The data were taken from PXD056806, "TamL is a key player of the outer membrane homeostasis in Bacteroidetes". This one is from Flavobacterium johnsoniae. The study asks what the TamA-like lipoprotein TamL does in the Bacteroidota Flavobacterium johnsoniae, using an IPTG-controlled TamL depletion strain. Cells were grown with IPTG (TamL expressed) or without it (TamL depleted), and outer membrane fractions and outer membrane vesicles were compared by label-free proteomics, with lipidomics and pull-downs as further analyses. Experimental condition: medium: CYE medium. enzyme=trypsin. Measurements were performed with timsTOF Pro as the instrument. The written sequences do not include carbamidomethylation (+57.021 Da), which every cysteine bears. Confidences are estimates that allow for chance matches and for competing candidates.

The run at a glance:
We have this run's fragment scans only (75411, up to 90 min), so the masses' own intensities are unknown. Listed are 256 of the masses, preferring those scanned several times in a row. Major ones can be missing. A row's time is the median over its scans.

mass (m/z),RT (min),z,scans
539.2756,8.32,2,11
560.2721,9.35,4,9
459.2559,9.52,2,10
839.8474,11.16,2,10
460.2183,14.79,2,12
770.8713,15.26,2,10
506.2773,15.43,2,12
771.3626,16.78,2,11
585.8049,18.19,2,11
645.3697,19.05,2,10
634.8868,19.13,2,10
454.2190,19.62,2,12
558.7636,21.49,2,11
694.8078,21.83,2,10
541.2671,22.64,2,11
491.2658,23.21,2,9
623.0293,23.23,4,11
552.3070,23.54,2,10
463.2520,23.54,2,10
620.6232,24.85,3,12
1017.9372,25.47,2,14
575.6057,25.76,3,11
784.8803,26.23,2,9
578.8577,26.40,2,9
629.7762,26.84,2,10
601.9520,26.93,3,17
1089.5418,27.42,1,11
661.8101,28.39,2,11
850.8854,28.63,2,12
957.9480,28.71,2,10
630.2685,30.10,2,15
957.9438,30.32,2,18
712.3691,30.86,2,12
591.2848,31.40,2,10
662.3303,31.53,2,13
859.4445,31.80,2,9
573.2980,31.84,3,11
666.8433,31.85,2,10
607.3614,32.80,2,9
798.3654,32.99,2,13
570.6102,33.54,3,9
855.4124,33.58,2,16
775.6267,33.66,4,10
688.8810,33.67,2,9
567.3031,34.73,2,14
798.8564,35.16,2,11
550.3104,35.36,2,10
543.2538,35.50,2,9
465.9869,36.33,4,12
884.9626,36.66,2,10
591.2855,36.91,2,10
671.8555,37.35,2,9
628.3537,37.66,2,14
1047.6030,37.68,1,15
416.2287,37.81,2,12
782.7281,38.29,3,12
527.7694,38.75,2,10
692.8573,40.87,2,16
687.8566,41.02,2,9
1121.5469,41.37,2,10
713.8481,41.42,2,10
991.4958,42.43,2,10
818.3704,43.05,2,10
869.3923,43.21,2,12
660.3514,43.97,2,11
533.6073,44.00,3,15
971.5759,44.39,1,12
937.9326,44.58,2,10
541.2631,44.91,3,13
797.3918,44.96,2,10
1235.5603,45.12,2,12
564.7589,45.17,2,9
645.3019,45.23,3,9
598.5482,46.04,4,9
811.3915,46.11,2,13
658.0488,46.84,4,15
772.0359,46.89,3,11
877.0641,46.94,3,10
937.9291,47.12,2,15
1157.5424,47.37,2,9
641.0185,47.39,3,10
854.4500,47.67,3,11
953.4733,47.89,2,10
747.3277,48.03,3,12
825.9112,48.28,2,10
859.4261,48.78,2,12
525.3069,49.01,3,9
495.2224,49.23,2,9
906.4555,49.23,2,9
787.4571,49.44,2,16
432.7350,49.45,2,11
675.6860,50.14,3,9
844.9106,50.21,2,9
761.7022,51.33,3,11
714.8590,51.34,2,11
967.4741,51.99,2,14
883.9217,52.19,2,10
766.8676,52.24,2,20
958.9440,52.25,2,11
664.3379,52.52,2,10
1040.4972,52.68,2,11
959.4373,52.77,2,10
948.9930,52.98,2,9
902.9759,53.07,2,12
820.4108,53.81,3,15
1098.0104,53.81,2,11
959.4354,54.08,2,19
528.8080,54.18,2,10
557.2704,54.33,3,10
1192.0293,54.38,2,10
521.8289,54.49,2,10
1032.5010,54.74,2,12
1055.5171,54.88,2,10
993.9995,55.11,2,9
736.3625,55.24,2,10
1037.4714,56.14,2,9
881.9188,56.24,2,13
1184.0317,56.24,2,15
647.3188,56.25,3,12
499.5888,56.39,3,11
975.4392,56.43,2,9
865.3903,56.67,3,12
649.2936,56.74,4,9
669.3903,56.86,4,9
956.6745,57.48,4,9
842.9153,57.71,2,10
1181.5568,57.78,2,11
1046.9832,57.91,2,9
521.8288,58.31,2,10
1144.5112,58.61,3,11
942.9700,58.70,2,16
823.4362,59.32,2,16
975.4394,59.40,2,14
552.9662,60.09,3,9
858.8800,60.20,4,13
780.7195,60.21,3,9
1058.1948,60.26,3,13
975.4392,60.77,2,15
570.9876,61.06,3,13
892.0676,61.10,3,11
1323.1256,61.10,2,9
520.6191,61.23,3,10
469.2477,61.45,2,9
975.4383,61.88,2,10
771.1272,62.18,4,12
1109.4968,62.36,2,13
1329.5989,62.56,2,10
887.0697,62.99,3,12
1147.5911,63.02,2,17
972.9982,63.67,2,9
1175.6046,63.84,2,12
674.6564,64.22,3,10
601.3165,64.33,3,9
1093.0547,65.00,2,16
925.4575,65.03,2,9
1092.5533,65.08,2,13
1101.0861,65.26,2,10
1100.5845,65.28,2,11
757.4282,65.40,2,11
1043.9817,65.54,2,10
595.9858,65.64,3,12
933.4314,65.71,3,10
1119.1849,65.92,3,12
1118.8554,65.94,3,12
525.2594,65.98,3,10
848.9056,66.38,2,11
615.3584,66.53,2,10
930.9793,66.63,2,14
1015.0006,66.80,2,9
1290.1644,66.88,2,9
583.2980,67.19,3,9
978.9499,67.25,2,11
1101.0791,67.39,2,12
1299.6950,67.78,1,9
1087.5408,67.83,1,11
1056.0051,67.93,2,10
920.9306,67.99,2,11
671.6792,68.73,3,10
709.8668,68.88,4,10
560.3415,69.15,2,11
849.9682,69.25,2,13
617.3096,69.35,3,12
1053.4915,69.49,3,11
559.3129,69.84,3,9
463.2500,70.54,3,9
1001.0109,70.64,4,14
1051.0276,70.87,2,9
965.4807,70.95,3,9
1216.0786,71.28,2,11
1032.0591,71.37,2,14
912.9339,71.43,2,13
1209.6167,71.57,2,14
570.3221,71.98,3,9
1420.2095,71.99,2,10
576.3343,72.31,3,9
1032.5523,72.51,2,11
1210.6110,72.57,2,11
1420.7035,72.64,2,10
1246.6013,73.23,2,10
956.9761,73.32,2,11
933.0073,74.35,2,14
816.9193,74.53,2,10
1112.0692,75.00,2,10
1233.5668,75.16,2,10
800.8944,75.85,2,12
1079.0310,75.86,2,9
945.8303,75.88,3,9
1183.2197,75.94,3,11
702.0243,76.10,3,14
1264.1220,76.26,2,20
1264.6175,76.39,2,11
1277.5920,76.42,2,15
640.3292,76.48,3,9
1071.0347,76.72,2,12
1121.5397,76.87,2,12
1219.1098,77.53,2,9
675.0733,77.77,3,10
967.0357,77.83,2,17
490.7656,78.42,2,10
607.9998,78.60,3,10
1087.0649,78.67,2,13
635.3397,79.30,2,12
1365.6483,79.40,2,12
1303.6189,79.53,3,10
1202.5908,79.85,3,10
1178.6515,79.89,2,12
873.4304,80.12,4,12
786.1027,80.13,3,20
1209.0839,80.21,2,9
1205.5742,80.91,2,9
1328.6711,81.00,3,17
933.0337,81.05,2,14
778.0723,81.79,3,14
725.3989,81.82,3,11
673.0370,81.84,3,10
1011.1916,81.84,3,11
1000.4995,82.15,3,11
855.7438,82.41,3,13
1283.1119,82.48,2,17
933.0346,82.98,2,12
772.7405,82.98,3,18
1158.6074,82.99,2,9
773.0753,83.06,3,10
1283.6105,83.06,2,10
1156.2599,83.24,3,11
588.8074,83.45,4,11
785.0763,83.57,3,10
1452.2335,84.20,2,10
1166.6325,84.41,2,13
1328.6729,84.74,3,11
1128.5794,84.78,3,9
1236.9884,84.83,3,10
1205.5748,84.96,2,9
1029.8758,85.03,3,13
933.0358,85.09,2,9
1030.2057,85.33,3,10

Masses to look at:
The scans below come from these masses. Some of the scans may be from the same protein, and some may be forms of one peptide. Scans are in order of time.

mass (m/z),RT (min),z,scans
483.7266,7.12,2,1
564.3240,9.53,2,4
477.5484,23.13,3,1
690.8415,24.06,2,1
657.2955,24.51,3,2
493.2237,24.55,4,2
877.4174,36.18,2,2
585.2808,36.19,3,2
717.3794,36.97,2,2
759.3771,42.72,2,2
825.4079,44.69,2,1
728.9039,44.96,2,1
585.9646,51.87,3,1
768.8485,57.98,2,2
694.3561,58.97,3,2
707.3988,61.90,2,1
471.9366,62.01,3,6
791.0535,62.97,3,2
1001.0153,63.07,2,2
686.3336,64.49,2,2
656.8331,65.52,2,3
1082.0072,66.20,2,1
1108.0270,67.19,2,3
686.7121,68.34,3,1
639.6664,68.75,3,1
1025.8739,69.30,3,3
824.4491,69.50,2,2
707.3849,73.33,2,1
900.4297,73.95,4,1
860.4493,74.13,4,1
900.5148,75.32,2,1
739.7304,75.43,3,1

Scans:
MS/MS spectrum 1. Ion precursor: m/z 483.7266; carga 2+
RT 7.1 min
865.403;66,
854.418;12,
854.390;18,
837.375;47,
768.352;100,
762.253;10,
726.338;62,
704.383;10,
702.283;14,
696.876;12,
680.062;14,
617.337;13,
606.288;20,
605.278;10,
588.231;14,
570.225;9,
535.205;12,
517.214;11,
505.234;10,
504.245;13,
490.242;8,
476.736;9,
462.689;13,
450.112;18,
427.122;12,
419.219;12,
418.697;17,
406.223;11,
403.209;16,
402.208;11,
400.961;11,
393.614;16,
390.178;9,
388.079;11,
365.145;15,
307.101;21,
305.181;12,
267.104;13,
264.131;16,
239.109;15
ID: TPYADASNK, 0.90
Peak identities:
| m/z | ion |
|---|---|
| 419.219 | y4 |
| 605.278 | y6 |
| 768.352 | y7 |
| 865.403 | y8 |

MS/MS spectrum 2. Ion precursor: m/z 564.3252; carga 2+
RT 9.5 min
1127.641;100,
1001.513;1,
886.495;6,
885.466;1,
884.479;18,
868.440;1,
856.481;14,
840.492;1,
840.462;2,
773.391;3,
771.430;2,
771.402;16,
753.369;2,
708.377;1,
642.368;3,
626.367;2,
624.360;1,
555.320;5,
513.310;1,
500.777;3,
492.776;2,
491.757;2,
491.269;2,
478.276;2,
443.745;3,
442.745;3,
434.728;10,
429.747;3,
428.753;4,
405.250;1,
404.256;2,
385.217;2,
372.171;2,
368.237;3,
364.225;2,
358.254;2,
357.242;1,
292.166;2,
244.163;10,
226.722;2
ID: LRDKEEIPK, 0.99
Peak identities:
| m/z | ion |
|---|---|
| 244.163 | y2 |
| 357.242 | y3 |
| 385.217 | b3 |
| 442.745 | b7^2 |
| 491.269 | b8^2 |
| 513.310 | b4 |
| 555.320 | precursor-H2O^2 |
| 771.402 | b6 |
| 856.481 | a7 |
| 884.479 | b7 |
| 1127.641 | precursor |

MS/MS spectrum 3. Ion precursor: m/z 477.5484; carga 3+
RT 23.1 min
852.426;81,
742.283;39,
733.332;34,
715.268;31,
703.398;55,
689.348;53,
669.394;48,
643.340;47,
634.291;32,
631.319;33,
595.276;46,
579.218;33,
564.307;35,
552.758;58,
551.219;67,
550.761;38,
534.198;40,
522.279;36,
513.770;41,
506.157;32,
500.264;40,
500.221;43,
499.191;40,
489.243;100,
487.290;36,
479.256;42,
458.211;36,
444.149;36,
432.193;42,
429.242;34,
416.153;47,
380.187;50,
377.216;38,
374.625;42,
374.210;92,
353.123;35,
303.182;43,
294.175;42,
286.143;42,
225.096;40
ID: YYDHYTVDAAGR, 0.99
Peak identities:
| m/z | ion |
|---|---|
| 286.143 | y6-NH3^2 |
| 303.182 | y3 |
| 374.210 | y4 |
| 489.243 | y5 |
| 552.758 | y10^2 |
| 579.218 | b4 |
| 634.291 | y11^2 |
| 689.348 | y7 |
| 742.283 | b5 |
| 852.426 | y8 |

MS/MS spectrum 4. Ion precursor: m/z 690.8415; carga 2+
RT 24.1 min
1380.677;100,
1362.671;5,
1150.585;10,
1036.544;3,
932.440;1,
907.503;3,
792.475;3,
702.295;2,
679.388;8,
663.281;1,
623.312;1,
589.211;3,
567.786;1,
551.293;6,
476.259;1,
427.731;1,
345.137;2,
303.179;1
ID: ETNEFLGWSGIK, 0.70; ETNEFIGWSGIK, 0.20
Peak identities (top candidate):
| m/z | ion |
|---|---|
| 345.137 | b3 |
| 907.503 | y8 |
| 1036.544 | y9 |
| 1150.585 | y10 |
| 1380.677 | precursor |

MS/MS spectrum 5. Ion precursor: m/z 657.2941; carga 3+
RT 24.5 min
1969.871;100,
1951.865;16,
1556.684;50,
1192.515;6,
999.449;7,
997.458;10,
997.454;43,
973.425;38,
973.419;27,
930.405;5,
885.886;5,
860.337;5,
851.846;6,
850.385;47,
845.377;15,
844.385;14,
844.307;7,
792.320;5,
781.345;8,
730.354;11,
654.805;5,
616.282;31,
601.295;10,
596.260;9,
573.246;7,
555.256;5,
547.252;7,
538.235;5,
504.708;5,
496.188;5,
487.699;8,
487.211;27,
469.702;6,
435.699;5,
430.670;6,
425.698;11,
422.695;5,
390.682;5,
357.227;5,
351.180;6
ID: ISREDQDEFAYNSHMK, 0.90
Peak identities:
| m/z | ion |
|---|---|
| 357.227 | b3 |
| 422.695 | b7^2 |
| 425.698 | y7^2 |
| 487.211 | b8^2 |
| 596.260 | b10^2 |
| 601.295 | b5 |
| 616.282 | y5 |
| 844.385 | b7 |
| 850.385 | y7 |
| 973.425 | b8 |
| 997.454 | y8 |
| 1969.871 | precursor |

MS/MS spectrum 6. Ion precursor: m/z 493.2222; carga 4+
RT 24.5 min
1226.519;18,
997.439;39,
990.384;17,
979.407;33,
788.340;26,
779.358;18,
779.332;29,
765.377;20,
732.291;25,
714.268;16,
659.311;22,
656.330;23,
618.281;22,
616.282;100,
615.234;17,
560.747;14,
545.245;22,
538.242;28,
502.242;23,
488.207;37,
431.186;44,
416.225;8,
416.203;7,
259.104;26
ID: ISREDQDEFAYNSHMK, 0.90
Peak identities:
| m/z | ion |
|---|---|
| 488.207 | int(SRED) |
| 502.242 | y4 |
| 560.747 | b9^2 |
| 616.282 | y5 |
| 779.358 | y6 |
| 997.439 | y8 |

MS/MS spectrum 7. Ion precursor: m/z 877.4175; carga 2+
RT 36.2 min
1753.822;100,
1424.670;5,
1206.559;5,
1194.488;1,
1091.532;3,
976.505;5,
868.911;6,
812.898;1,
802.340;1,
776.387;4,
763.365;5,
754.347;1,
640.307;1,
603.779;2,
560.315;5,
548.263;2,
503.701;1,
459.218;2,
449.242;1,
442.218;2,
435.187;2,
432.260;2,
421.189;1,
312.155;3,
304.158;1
ID: EVTFADDSITDQKER, 0.99
Peak identities:
| m/z | ion |
|---|---|
| 304.158 | y2 |
| 312.155 | b3-H2O |
| 432.260 | y3 |
| 435.187 | int(TFAD) |
| 459.218 | b4-H2O |
| 548.263 | b5 |
| 560.315 | y4 |
| 603.779 | y10^2 |
| 754.347 | y13-H2O^2 |
| 763.365 | y13^2 |
| 776.387 | y6 |
| 812.898 | y14^2 |
| 868.911 | precursor-NH3^2 |
| 976.505 | y8 |
| 1091.532 | y9 |
| 1206.559 | y10 |
| 1424.670 | y12 |
| 1753.822 | precursor |

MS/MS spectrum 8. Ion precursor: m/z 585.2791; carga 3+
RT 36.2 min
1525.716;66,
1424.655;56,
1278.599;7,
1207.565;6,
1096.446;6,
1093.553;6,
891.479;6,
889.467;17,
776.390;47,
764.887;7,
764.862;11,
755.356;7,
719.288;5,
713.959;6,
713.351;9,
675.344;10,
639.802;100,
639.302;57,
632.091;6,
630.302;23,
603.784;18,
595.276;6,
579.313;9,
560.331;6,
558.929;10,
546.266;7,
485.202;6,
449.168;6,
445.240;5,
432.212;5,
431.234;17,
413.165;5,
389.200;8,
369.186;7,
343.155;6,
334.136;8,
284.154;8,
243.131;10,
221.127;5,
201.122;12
The same neutral mass as scan 7, in a different charge state and at about the same time. Recurring here: scan 7's y6, y10^2 and y12.
ID: EVTFADDSITDQKER, 0.99
Peak identities:
| m/z | ion |
|---|---|
| 201.122 | a2 |
| 445.240 | y7^2 |
| 449.168 | int(FADD) |
| 546.266 | y9^2 |
| 595.276 | y10-NH3^2 |
| 603.784 | y10^2 |
| 630.302 | y11-H2O^2 |
| 639.302 | y11^2 |
| 675.344 | y5 |
| 776.390 | y6 |
| 889.467 | y7 |
| 1424.655 | y12 |
| 1525.716 | y13 |

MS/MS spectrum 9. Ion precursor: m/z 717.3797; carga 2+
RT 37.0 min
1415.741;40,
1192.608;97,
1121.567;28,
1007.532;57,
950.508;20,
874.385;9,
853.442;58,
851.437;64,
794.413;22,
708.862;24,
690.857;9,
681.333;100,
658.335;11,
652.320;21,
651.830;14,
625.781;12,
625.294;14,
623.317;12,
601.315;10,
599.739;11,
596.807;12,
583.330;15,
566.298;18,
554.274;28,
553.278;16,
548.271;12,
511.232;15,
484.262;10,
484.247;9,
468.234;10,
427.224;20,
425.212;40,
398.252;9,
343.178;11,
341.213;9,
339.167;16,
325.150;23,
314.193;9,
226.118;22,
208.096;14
ID: LQANGVGLQQYSR, 0.99
Peak identities:
| m/z | ion |
|---|---|
| 425.212 | y3 |
| 427.224 | b4 |
| 484.247 | b5 |
| 553.278 | y4 |
| 566.298 | b6-NH3 |
| 583.330 | b6 |
| 596.807 | y11^2 |
| 623.317 | b7-NH3 |
| 651.830 | y12-H2O^2 |
| 652.320 | y12-NH3^2 |
| 681.333 | y5 |
| 708.862 | precursor-NH3^2 |
| 794.413 | y6 |
| 851.437 | y7 |
| 950.508 | y8 |
| 1007.532 | y9 |
| 1121.567 | y10 |
| 1192.608 | y11 |

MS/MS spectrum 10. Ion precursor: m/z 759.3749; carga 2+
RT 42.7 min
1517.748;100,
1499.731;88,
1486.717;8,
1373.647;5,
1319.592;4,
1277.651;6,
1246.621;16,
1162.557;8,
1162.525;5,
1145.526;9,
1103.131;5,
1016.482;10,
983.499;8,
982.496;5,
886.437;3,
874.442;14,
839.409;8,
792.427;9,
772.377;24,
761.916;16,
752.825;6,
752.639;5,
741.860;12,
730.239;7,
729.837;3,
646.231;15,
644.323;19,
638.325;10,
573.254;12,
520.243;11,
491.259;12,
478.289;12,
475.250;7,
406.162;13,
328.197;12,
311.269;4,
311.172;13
ID: QNIYNIQWSHSK, 0.90
Peak identities:
| m/z | ion |
|---|---|
| 328.197 | a3 |
| 638.325 | y10^2 |
| 644.323 | y5 |
| 772.377 | y6 |
| 874.442 | b7 |
| 1145.526 | y9-NH3 |
| 1162.557 | y9 |
| 1517.748 | precursor |

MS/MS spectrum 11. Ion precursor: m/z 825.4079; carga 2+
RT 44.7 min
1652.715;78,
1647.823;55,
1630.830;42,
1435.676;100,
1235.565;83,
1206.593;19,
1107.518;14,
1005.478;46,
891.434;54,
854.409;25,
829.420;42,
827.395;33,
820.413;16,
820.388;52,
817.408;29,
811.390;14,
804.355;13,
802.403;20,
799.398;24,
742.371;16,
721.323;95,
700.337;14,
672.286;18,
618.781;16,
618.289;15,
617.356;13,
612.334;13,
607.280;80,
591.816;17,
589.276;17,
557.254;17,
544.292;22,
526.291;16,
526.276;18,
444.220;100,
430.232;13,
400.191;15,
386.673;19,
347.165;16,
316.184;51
ID: TITVETNAVNYPDGR, 0.99
Peak identities:
| m/z | ion |
|---|---|
| 316.184 | b3 |
| 347.165 | y3 |
| 444.220 | y4 |
| 526.291 | b5-H2O |
| 544.292 | b5 |
| 589.276 | y5-H2O |
| 607.280 | y5 |
| 618.289 | y11^2 |
| 721.323 | y6 |
| 742.371 | b7-NH3 |
| 820.388 | y7 |
| 891.434 | y8 |
| 1005.478 | y9 |
| 1206.593 | b11 |
| 1235.565 | y11 |
| 1435.676 | y13 |

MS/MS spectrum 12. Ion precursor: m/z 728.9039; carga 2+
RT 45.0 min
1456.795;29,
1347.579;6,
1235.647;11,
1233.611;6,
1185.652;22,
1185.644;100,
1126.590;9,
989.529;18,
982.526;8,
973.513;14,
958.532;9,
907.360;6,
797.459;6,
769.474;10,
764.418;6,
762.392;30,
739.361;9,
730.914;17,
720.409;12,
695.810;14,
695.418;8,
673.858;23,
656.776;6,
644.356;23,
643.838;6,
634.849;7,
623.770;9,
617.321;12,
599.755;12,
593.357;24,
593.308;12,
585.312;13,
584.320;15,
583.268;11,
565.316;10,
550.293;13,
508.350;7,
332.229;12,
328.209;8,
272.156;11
ID: GLTPVNITVDDKGK, 0.90
Peak identities:
| m/z | ion |
|---|---|
| 272.156 | b3 |
| 332.229 | y3 |
| 584.320 | y11-H2O^2 |
| 634.849 | y12-H2O^2 |
| 695.418 | b7 |
| 762.392 | y7 |
| 989.529 | y9 |
| 1185.644 | y11 |
| 1235.647 | b12-H2O |
| 1456.795 | precursor |

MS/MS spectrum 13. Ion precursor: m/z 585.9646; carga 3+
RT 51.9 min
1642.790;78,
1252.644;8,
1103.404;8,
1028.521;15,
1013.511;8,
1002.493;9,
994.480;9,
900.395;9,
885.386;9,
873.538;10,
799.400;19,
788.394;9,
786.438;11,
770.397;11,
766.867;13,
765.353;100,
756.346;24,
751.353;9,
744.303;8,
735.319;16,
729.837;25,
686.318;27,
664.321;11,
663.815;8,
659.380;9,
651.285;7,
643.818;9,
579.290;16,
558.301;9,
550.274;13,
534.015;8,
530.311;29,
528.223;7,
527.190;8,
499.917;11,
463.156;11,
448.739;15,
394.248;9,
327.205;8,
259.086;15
ID: ILADWENQQQHFVK, 0.99
Peak identities:
| m/z | ion |
|---|---|
| 530.311 | y4 |
| 579.290 | y9^2 |
| 663.815 | y10-NH3^2 |
| 664.321 | y10-NH3^2+i |
| 729.837 | y11^2 |
| 756.346 | y12-H2O^2 |
| 765.353 | y12^2 |
| 786.438 | y6 |
| 1028.521 | y8 |
| 1642.790 | y13 |

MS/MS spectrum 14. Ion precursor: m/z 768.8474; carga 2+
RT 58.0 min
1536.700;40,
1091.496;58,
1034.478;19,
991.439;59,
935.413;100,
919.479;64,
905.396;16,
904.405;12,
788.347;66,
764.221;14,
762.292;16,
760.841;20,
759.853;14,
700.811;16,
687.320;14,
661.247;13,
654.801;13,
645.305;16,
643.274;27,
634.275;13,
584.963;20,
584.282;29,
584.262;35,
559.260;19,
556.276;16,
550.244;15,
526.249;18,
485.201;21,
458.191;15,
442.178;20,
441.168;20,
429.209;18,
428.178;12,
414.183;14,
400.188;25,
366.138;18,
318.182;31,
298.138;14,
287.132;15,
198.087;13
ID: ETNTGVFFDYSEK, 0.90
Peak identities:
| m/z | ion |
|---|---|
| 428.178 | b4-H2O |
| 485.201 | b5-H2O |
| 526.249 | y4 |
| 584.262 | b6-H2O |
| 788.347 | y6 |
| 935.413 | y7 |
| 1034.478 | y8 |
| 1091.496 | y9 |

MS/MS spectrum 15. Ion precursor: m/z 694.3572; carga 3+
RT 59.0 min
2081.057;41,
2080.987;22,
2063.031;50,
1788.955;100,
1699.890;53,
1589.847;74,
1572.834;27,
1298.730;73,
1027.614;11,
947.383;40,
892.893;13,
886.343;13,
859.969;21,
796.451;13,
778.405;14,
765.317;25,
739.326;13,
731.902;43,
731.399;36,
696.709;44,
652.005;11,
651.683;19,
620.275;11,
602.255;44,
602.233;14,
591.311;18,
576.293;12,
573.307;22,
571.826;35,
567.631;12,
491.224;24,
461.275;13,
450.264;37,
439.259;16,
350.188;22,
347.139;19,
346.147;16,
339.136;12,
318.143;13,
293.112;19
ID: EYAQQYGVDKPLLDSLNK, 0.99
Peak identities:
| m/z | ion |
|---|---|
| 293.112 | b2 |
| 346.147 | b3-H2O |
| 450.264 | y8^2 |
| 461.275 | y4 |
| 491.224 | int(YAQQ) |
| 571.826 | y10^2 |
| 573.307 | y15^3 |
| 576.293 | y5 |
| 602.255 | b5-H2O |
| 620.275 | b5 |
| 731.399 | y13^2 |
| 731.902 | y13^2+i |
| 765.317 | b6-H2O |
| 1027.614 | y9 |
| 1298.730 | y12 |
| 1572.834 | y14-NH3 |
| 1589.847 | y14 |
| 1699.890 | y15-H2O |
| 1788.955 | y16 |
| 2081.057 | precursor |

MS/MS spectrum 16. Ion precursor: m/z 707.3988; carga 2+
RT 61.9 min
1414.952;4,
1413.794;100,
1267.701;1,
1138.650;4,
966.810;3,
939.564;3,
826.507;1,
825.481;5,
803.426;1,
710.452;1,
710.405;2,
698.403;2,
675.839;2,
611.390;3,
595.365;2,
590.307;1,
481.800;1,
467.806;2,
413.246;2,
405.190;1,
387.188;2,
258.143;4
ID: LRDLIVDIAEEK, 0.90
Peak identities:
| m/z | ion |
|---|---|
| 258.143 | y2-H2O |
| 387.188 | y3-H2O |
| 413.246 | b7^2 |
| 611.390 | b5 |
| 698.403 | precursor-H2O^2 |
| 710.452 | b6 |
| 803.426 | y7 |
| 825.481 | b7 |
| 1138.650 | b10 |
| 1267.701 | b11 |
| 1413.794 | precursor |

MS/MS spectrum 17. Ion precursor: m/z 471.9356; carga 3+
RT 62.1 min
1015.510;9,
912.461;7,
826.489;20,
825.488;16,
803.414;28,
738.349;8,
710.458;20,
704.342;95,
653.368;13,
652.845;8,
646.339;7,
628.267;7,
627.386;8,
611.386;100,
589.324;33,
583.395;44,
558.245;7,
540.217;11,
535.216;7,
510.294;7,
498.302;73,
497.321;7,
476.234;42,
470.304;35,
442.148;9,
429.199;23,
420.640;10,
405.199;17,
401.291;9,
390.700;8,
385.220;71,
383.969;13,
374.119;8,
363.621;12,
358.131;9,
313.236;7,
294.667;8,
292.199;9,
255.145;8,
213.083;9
Same neutral mass as scan 16, in a different charge state and at about the same time. Recurring here: that scan's b5, b6, b7 and y7.
ID: LRDLIVDIAEEK, 0.99
Peak identities:
| m/z | ion |
|---|---|
| 385.220 | b3 |
| 405.199 | y3 |
| 429.199 | int(DIAE) |
| 476.234 | y4 |
| 498.302 | b4 |
| 583.395 | a5 |
| 589.324 | y5 |
| 611.386 | b5 |
| 704.342 | y6 |
| 710.458 | b6 |
| 803.414 | y7 |
| 825.488 | b7 |

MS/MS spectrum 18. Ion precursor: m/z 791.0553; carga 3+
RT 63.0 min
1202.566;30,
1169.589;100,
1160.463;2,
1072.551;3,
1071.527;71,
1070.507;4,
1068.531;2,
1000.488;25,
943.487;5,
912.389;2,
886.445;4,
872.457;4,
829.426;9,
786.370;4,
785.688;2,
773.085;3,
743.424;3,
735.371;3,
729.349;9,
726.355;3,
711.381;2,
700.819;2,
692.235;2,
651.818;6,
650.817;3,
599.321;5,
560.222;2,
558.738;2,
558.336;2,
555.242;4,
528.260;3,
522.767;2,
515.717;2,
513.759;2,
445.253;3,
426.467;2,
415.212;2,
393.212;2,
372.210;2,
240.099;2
ID: RIDDVMVGNAMPEAEQGLNVGR, 0.99
Peak identities:
| m/z | ion |
|---|---|
| 372.210 | y7^2 |
| 415.212 | b7^2 |
| 445.253 | y4 |
| 528.260 | y10-NH3^2 |
| 555.242 | int(PEAEQ) |
| 558.336 | y5 |
| 599.321 | b5 |
| 650.817 | y12^2 |
| 743.424 | y7 |
| 829.426 | b7 |
| 872.457 | y8 |
| 886.445 | b8 |
| 943.487 | y9 |
| 1000.488 | b9 |
| 1070.507 | b20^2 |
| 1071.527 | b10 |
| 1072.551 | y10 |
| 1169.589 | y11 |
| 1202.566 | b11 |

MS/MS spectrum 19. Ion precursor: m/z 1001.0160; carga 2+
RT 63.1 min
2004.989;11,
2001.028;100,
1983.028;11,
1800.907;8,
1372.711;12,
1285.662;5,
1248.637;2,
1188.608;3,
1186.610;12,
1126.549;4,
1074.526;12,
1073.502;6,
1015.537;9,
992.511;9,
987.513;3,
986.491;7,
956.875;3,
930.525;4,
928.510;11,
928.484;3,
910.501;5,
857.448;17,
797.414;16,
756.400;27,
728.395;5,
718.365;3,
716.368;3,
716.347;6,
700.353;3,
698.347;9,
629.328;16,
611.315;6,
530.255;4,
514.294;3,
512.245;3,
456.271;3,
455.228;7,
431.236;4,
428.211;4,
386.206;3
ID: SINASGVSVISETPDIANAR, 0.99
Peak identities:
| m/z | ion |
|---|---|
| 386.206 | b4 |
| 431.236 | y4 |
| 455.228 | b5-H2O |
| 512.245 | b6-H2O |
| 530.255 | b6 |
| 611.315 | b7-H2O |
| 629.328 | b7 |
| 698.347 | b8-H2O |
| 716.368 | b8 |
| 756.400 | y7 |
| 797.414 | b9-H2O |
| 857.448 | y8 |
| 910.501 | b10-H2O |
| 928.510 | b10 |
| 986.491 | y9 |
| 992.511 | precursor-NH3^2 |
| 1015.537 | b11 |
| 1186.610 | y11 |
| 1285.662 | y12 |
| 1372.711 | y13 |
| 1800.907 | y18 |
| 2001.028 | precursor |

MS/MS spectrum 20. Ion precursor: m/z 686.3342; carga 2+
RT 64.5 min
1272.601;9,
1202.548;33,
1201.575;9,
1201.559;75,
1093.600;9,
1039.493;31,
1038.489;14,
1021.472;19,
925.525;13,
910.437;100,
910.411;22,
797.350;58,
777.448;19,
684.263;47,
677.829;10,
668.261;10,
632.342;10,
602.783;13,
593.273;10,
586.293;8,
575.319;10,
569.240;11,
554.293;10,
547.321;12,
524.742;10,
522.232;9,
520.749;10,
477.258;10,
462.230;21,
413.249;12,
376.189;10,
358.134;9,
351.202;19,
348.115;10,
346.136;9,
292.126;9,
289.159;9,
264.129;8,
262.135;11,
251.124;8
ID: VAYQIIDCFDK, 0.99
Peak identities:
| m/z | ion |
|---|---|
| 262.135 | y2 |
| 462.230 | b4 |
| 547.321 | a5 |
| 569.240 | y4 |
| 575.319 | b5 |
| 677.829 | precursor-NH3^2 |
| 684.263 | y5 |
| 797.350 | y6 |
| 910.437 | y7 |
| 1021.472 | y8-NH3 |
| 1038.489 | y8 |
| 1201.559 | y9 |
| 1272.601 | y10 |

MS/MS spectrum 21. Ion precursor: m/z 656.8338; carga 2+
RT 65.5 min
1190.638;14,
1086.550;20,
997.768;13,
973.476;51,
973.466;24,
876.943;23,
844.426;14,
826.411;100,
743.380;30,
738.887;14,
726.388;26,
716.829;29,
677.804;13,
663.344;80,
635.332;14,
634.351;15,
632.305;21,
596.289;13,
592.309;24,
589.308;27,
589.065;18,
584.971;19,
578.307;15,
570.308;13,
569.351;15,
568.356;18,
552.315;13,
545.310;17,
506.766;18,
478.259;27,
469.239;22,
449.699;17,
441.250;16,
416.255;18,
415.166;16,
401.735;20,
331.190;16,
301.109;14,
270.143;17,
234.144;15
ID: EPLFYANFPSK, 0.99
Peak identities:
| m/z | ion |
|---|---|
| 234.144 | y2 |
| 469.239 | b4-H2O |
| 478.259 | y4 |
| 592.309 | y5 |
| 632.305 | b5-H2O |
| 663.344 | y6 |
| 826.411 | y7 |
| 973.476 | y8 |
| 1086.550 | y9 |

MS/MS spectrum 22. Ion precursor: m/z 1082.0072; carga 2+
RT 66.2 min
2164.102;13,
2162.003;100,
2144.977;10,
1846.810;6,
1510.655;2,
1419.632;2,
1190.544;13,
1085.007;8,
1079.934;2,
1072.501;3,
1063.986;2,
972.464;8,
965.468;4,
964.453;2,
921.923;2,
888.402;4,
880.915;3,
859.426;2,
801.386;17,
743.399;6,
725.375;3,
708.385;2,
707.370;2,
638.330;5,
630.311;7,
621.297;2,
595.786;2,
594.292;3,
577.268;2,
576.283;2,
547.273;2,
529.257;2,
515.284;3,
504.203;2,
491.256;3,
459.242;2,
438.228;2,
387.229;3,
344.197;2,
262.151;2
ID: ITTAQDIDNPEYYFQTSR via the M+1 peak, 0.90
Peak identities:
| m/z | ion |
|---|---|
| 262.151 | y2 |
| 387.229 | b4 |
| 491.256 | y4 |
| 515.284 | b5 |
| 595.786 | y9^2 |
| 621.297 | y5-NH3 |
| 630.311 | b6 |
| 638.330 | y5 |
| 725.375 | b7-H2O |
| 743.399 | b7 |
| 801.386 | y6 |
| 888.402 | y14^2 |
| 964.453 | y7 |
| 972.464 | b9 |
| 1072.501 | precursor-H2O^2 |
| 1190.544 | y9 |
| 1419.632 | y11 |
| 1846.810 | y15 |
| 2162.003 | precursor |

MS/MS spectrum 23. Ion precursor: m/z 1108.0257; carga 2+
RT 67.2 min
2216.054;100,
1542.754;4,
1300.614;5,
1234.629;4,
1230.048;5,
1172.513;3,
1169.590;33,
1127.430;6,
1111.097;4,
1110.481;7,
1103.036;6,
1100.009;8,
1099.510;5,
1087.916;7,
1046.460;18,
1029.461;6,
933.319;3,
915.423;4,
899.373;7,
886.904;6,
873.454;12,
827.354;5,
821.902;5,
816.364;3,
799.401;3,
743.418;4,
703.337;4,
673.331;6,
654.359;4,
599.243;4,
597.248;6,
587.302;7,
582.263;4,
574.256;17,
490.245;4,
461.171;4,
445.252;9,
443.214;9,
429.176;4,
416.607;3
Relative to scan 18, this peptide measures about 156.11 Da lighter. Shared peaks include that scan's y4, y7 and y11. Moved by the same mass: scan 18's b5 to 443.214 (b4 here), b7 to 673.331 (b6 here), b10 to 915.423 (b9 here), b11 to 1046.460 (b10 here).
ID: IDDVMVGNAMPEAEQGLNVGR, 0.90
Peak identities:
| m/z | ion |
|---|---|
| 443.214 | b4 |
| 445.252 | y4 |
| 461.171 | int(DDVM) |
| 574.256 | b5 |
| 673.331 | b6 |
| 743.418 | y7 |
| 827.354 | b8-NH3 |
| 915.423 | b9 |
| 1046.460 | b10 |
| 1099.510 | precursor-NH3^2 |
| 1100.009 | precursor-NH3^2+i |
| 1169.590 | y11 |
| 1300.614 | y12 |
| 1542.754 | y15 |

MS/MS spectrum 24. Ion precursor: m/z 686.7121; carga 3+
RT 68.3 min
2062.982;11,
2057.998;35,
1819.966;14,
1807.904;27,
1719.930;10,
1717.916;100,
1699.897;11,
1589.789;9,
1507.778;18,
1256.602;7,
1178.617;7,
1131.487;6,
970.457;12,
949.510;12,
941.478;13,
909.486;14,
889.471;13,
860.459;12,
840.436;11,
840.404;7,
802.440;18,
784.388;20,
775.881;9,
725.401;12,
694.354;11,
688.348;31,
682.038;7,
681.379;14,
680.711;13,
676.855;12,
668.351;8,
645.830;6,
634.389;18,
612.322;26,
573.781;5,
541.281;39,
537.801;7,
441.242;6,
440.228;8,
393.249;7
ID: QIVPITVEQTFINENGKK, 0.90
Peak identities:
| m/z | ion |
|---|---|
| 634.389 | b6-H2O |
| 680.711 | precursor-H2O^3 |
| 802.440 | y7 |
| 949.510 | y8 |
| 1178.617 | y10 |
| 1507.778 | y13 |
| 1699.897 | y15-H2O |
| 1717.916 | y15 |
Likely interfering peptide: SYKEYLEGFTDIATGHAR/3 at m/z 686.67, with y5 541.281, y6 612.322, y7 725.401, b6 784.388, y8 840.436, y9 941.478, b8 970.457, y16 1807.904

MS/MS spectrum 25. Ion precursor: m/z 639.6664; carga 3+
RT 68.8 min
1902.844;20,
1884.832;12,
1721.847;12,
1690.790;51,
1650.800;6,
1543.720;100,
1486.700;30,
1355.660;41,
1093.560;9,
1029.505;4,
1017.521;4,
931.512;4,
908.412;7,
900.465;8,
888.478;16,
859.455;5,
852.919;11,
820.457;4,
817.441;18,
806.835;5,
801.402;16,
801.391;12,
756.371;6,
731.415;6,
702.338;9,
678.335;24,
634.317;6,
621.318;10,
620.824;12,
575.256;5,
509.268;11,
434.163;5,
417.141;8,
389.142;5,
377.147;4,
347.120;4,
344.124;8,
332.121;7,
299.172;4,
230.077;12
ID: DKTIEDVVEASDQLNLK, 0.90
Peak identities:
| m/z | ion |
|---|---|
| 509.268 | y9^2 |
| 702.338 | b6 |
| 801.402 | b7 |
| 817.441 | y7 |
| 888.478 | y8 |
| 900.465 | b8 |
| 1017.521 | y9 |
| 1029.505 | b9 |
| 1543.720 | b14 |
Likely interfering peptide: DNFGMDFYALRDEAQK/3 at m/z 640.62, with b2 230.077, b3 377.147, y9 1093.560, y11 1355.660, y12 1486.700, y14 1690.790

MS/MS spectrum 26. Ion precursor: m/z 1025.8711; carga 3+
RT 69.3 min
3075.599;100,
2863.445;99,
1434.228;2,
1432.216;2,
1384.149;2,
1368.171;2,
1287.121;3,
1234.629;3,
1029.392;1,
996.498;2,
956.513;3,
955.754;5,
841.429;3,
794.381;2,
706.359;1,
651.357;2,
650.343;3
ID: IVPPNSNPVSATQSGIVDNTPLQELGGKDK, 0.60
Peak identities:
| m/z | ion |
|---|---|
| 650.343 | y12^2 |
| 1234.629 | y24^2 |
| 1432.216 | y28^2 |
| 2863.445 | y28 |
| 3075.599 | precursor |

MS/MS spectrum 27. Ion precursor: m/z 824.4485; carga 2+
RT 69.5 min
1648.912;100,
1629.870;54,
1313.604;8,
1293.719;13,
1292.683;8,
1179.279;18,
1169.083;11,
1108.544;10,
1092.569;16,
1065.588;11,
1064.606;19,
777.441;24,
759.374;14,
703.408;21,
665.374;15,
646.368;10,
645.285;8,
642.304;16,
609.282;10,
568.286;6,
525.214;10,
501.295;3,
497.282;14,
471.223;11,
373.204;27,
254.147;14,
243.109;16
ID: ANGLDLSSILYKPEK, 0.90
Peak identities:
| m/z | ion |
|---|---|
| 243.109 | b3 |
| 373.204 | y3 |
| 471.223 | b5 |
| 501.295 | y4 |
| 646.368 | y5-H2O |
| 703.408 | y12^2 |
| 777.441 | y6 |
| 1064.606 | y9 |

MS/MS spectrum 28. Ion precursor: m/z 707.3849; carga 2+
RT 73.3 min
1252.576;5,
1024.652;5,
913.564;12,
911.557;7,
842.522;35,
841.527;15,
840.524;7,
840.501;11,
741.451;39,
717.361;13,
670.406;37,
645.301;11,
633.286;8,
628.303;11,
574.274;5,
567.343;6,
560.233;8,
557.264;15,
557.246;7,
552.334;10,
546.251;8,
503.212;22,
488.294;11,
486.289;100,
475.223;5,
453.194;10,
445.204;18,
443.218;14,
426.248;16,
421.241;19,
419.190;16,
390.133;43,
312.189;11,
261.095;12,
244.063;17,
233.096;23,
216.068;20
ID: MEELAVAAIPELK, 0.99
Peak identities:
| m/z | ion |
|---|---|
| 233.096 | a2 |
| 261.095 | b2 |
| 390.133 | b3 |
| 443.218 | int(EELA) |
| 475.223 | a4 |
| 486.289 | y4 |
| 503.212 | b4 |
| 670.406 | y6 |
| 741.451 | y7 |
| 840.524 | y8 |
| 911.557 | y9 |
| 1024.652 | y10 |

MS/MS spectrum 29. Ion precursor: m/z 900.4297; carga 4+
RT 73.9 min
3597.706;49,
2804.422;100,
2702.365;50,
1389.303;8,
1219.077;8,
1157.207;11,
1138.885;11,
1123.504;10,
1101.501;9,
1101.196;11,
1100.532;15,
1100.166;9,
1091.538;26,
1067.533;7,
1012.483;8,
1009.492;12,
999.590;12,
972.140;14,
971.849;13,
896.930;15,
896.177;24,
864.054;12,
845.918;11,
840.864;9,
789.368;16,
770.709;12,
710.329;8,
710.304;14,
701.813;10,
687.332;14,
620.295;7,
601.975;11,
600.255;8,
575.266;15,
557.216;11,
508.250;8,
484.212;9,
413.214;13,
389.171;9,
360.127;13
ID: ADICNLPFKDNEYDVILCNHVLEHIPDDTK via the M+1 peak, 0.70; ADICN[Deamidated]LPFKDNEYDVILCNHVLEHIPDDTK, 0.10; ADICNLPFKDN[Deamidated]EYDVILCNHVLEHIPDDTK, 0.10
Peak identities (top candidate):
| m/z | ion |
|---|---|
| 413.214 | y7^2 |
| 575.266 | y5 |
| 601.975 | y15^3 |
| 770.709 | y19^3 |
| 789.368 | y13^2 |
| 845.918 | y14^2 |
| 1009.492 | y17^2 |
| 1067.533 | y9 |
| 3597.706 | precursor |

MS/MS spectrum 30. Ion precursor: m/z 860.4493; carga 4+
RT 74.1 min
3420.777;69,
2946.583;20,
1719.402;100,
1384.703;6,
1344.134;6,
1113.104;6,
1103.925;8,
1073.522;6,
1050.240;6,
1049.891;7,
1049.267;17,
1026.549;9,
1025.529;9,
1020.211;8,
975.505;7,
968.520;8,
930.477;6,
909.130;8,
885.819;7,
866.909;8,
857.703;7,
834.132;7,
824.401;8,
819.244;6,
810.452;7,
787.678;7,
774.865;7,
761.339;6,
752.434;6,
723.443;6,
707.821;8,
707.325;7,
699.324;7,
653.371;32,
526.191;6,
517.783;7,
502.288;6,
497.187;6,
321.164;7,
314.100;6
ID: EYAQQYGVDKPLLDSLN[Deamidated]KEIVIMHPGPINR, 0.20; EYAQQ[Deamidated]YGVDKPLLDSLNKEIVIMHPGPINR, 0.10; EYAQ[Deamidated]QYGVDKPLLDSLNKEIVIMHPGPINR, 0.10; EYAQQYGVDKPLLDSLNKEIVIMHPGPINR via the M+1 peak, 0.10
Peak identities (top candidate):
| m/z | ion |
|---|---|
| 517.783 | y9^2 |
| 752.434 | y13^2 |
| 834.132 | y22^3 |
| 1103.925 | y29^3 |
| 1384.703 | b24-H2O^2 |

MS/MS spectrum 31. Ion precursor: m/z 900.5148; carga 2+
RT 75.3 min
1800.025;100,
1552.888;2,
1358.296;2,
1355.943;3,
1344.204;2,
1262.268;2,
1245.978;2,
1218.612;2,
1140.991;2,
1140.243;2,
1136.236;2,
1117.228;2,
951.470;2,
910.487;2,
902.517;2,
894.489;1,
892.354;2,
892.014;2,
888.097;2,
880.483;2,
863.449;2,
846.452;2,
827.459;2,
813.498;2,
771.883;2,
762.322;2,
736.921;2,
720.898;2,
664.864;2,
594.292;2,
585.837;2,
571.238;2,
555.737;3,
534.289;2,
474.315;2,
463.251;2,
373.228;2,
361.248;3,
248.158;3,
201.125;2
ID: DLVYRPGVSPLELITK, 0.90
Peak identities:
| m/z | ion |
|---|---|
| 201.125 | a2 |
| 248.158 | y2 |
| 361.248 | y3 |
| 534.289 | b10-NH3^2 |
| 736.921 | y13^2 |
| 813.498 | y7 |
| 827.459 | b15^2 |
| 892.014 | precursor-NH3^2 |
| 1552.888 | b14 |
| 1800.025 | precursor |

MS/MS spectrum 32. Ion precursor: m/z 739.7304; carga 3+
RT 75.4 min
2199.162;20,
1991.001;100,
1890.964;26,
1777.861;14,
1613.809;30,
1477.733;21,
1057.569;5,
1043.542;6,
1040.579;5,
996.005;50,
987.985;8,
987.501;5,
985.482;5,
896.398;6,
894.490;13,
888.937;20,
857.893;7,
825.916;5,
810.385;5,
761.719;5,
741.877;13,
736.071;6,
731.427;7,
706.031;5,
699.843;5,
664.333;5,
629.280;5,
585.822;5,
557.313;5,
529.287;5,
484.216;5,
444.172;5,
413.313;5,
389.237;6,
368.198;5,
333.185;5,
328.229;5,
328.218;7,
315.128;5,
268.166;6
ID: LLTLYNEAELYYKDVELK, 0.99
Peak identities:
| m/z | ion |
|---|---|
| 315.128 | int(NEA) |
| 328.218 | b3 |
| 389.237 | y3 |
| 444.172 | int(NEAE) |
| 529.287 | y8^2 |
| 585.822 | y9^2 |
| 664.333 | y16^3 |
| 731.427 | y6 |
| 741.877 | y12-NH3^2 |
| 888.937 | y14^2 |
| 894.490 | y7 |
| 987.501 | y16-NH3^2 |
| 996.005 | y16^2 |
| 1043.542 | y17-H2O^2 |
| 1057.569 | y8 |
| 1613.809 | y13 |
| 1991.001 | y16 |

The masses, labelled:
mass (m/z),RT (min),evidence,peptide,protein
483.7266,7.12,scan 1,TPYADASNK,IPT/TIG domain-containing protein (A0A1M5JIB8)
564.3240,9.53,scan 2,LRDKEEIPK,Putative aminopeptidase FrvX (A0A1M5VX48)
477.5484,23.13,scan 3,YYDHYTVDAAGR,Organic solvent tolerance protein OstA-like protein (A5FB33)
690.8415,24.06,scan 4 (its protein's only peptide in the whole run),ETNEFLGWSGIK (I or L uncertain),"Protein N-acetyltransferase, RimJ/RimL family (A0A1M5JQ28) (rests on one peptide)"
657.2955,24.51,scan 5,ISREDQDEFAYNSHMK,acetyl-CoA C-acyltransferase (A0A1M5IZT2)
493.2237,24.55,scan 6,ISREDQDEFAYNSHMK,acetyl-CoA C-acyltransferase (A0A1M5IZT2)
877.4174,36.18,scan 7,EVTFADDSITDQKER,Methyltransferase domain-containing protein (A0A1M6RNV2)
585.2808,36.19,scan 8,EVTFADDSITDQKER,Methyltransferase domain-containing protein (A0A1M6RNV2)
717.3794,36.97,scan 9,LQANGVGLQQYSR,Glycosyltransferase Family 4 (A0A1M5NYJ2)
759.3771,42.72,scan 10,QNIYNIQWSHSK,Organic solvent tolerance protein OstA-like protein (A5FB33)
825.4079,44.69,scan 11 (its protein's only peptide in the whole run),TITVETNAVNYPDGR,DUF1573 domain-containing protein (A0A1M5NI02) (rests on one peptide)
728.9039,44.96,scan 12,GLTPVNITVDDKGK,gldG
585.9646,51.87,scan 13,ILADWENQQQHFVK,Glutamate synthase [NADPH] large chain (A0A1M5PZL2)
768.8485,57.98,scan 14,ETNTGVFFDYSEK,Glycosyltransferase Family 4 (A0A1M5NYJ2)
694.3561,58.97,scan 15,EYAQQYGVDKPLLDSLNK,pyrB
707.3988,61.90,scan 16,LRDLIVDIAEEK,Putative aminopeptidase FrvX (A0A1M5VX48)
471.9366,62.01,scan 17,LRDLIVDIAEEK,Putative aminopeptidase FrvX (A0A1M5VX48)
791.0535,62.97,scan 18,RIDDVMVGNAMPEAEQGLNVGR,acetyl-CoA C-acyltransferase (A0A1M5IZT2)
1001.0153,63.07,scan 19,SINASGVSVISETPDIANAR,Predicted dehydrogenase (A0A1M5MCV3)
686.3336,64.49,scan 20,VAYQIIDCFDK,Predicted dehydrogenase (A0A1M5MCV3)
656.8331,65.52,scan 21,EPLFYANFPSK,Phytoene dehydrogenase-related protein (A5FNX2)
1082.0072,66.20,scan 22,ITTAQDIDNPEYYFQTSR via the M+1 peak,Organic solvent tolerance protein OstA-like protein (A5FB33)
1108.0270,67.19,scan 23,IDDVMVGNAMPEAEQGLNVGR,acetyl-CoA C-acyltransferase (A0A1M5IZT2)
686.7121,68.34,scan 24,QIVPITVEQTFINENGKK,acetyl-CoA C-acyltransferase (A0A1M5IZT2)
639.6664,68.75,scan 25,DKTIEDVVEASDQLNLK,Metal dependent phosphohydrolase (A5FFU3)
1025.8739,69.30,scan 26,IVPPNSNPVSATQSGIVDNTPLQELGGKDK (uncertain),"Trimeric autotransporter adhesin (A5FI90), if the peptide is right"
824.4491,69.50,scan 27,ANGLDLSSILYKPEK,Glutamate synthase [NADPH] large chain (A0A1M5PZL2)
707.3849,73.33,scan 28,MEELAVAAIPELK,Uncharacterized protein (A0A1M5IQ77)
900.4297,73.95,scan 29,ADICNLPFKDNEYDVILCNHVLEHIPDDTK via the M+1 peak (uncertain),Methyltransferase domain-containing protein (A0A1M6RNV2)
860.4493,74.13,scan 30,EYAQQYGVDKPLLDSLN[Deamidated]KEIVIMHPGPINR (only a guess),"pyrB, if the peptide is right"
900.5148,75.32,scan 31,DLVYRPGVSPLELITK,Phytoene dehydrogenase-related protein (A5FNX2)
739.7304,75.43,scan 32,LLTLYNEAELYYKDVELK,Organic solvent tolerance protein OstA-like protein (A5FB33)

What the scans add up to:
- Scans 2, 16 and 17: 2 peptides of Putative aminopeptidase FrvX (SAMN05444388_1213, A0A1M5VX48). These scans cover residues 128-136 and 276-287 of its 362 residues.
- Scans 3, 10, 22 and 32: 4 peptides of Organic solvent tolerance protein OstA-like protein (Fjoh_4586, A5FB33). These scans cover residues 122-139, 225-242, 365-376 and 613-624 of its 922 residues.
- Scans 5, 6, 18, 23 and 24: 4 peptides of acetyl-CoA C-acyltransferase (SAMN05444388_102311, A0A1M5IZT2). These scans cover residues 49-70, 162-177 and 190-207 of its 393 residues.
- Scans 7, 8 and 29: 2 peptides of Methyltransferase domain-containing protein (SAMN05444388_101144, A0A1M6RNV2). These scans cover residues 127-156 and 182-196 of its 257 residues.
- Scans 9 and 14: 2 peptides of Glycosyltransferase Family 4 (SAMN05444388_105171, A0A1M5NYJ2). These scans cover residues 372-384 and 403-415 of its 427 residues.
- Scans 13 and 27: 2 peptides of Glutamate synthase [NADPH] large chain (SAMN05444388_106100, A0A1M5PZL2). These scans cover residues 1215-1229 and 1481-1494 of its 1519 residues.
- Scans 19 and 20: 2 peptides of Predicted dehydrogenase (SAMN05444388_104131, A0A1M5MCV3). These scans cover residues 178-197 and 311-321 of its 321 residues.
- Scans 21 and 31: 2 peptides of Phytoene dehydrogenase-related protein (Fjoh_0057, A5FNX2). These scans cover residues 139-154 and 345-355 of its 488 residues.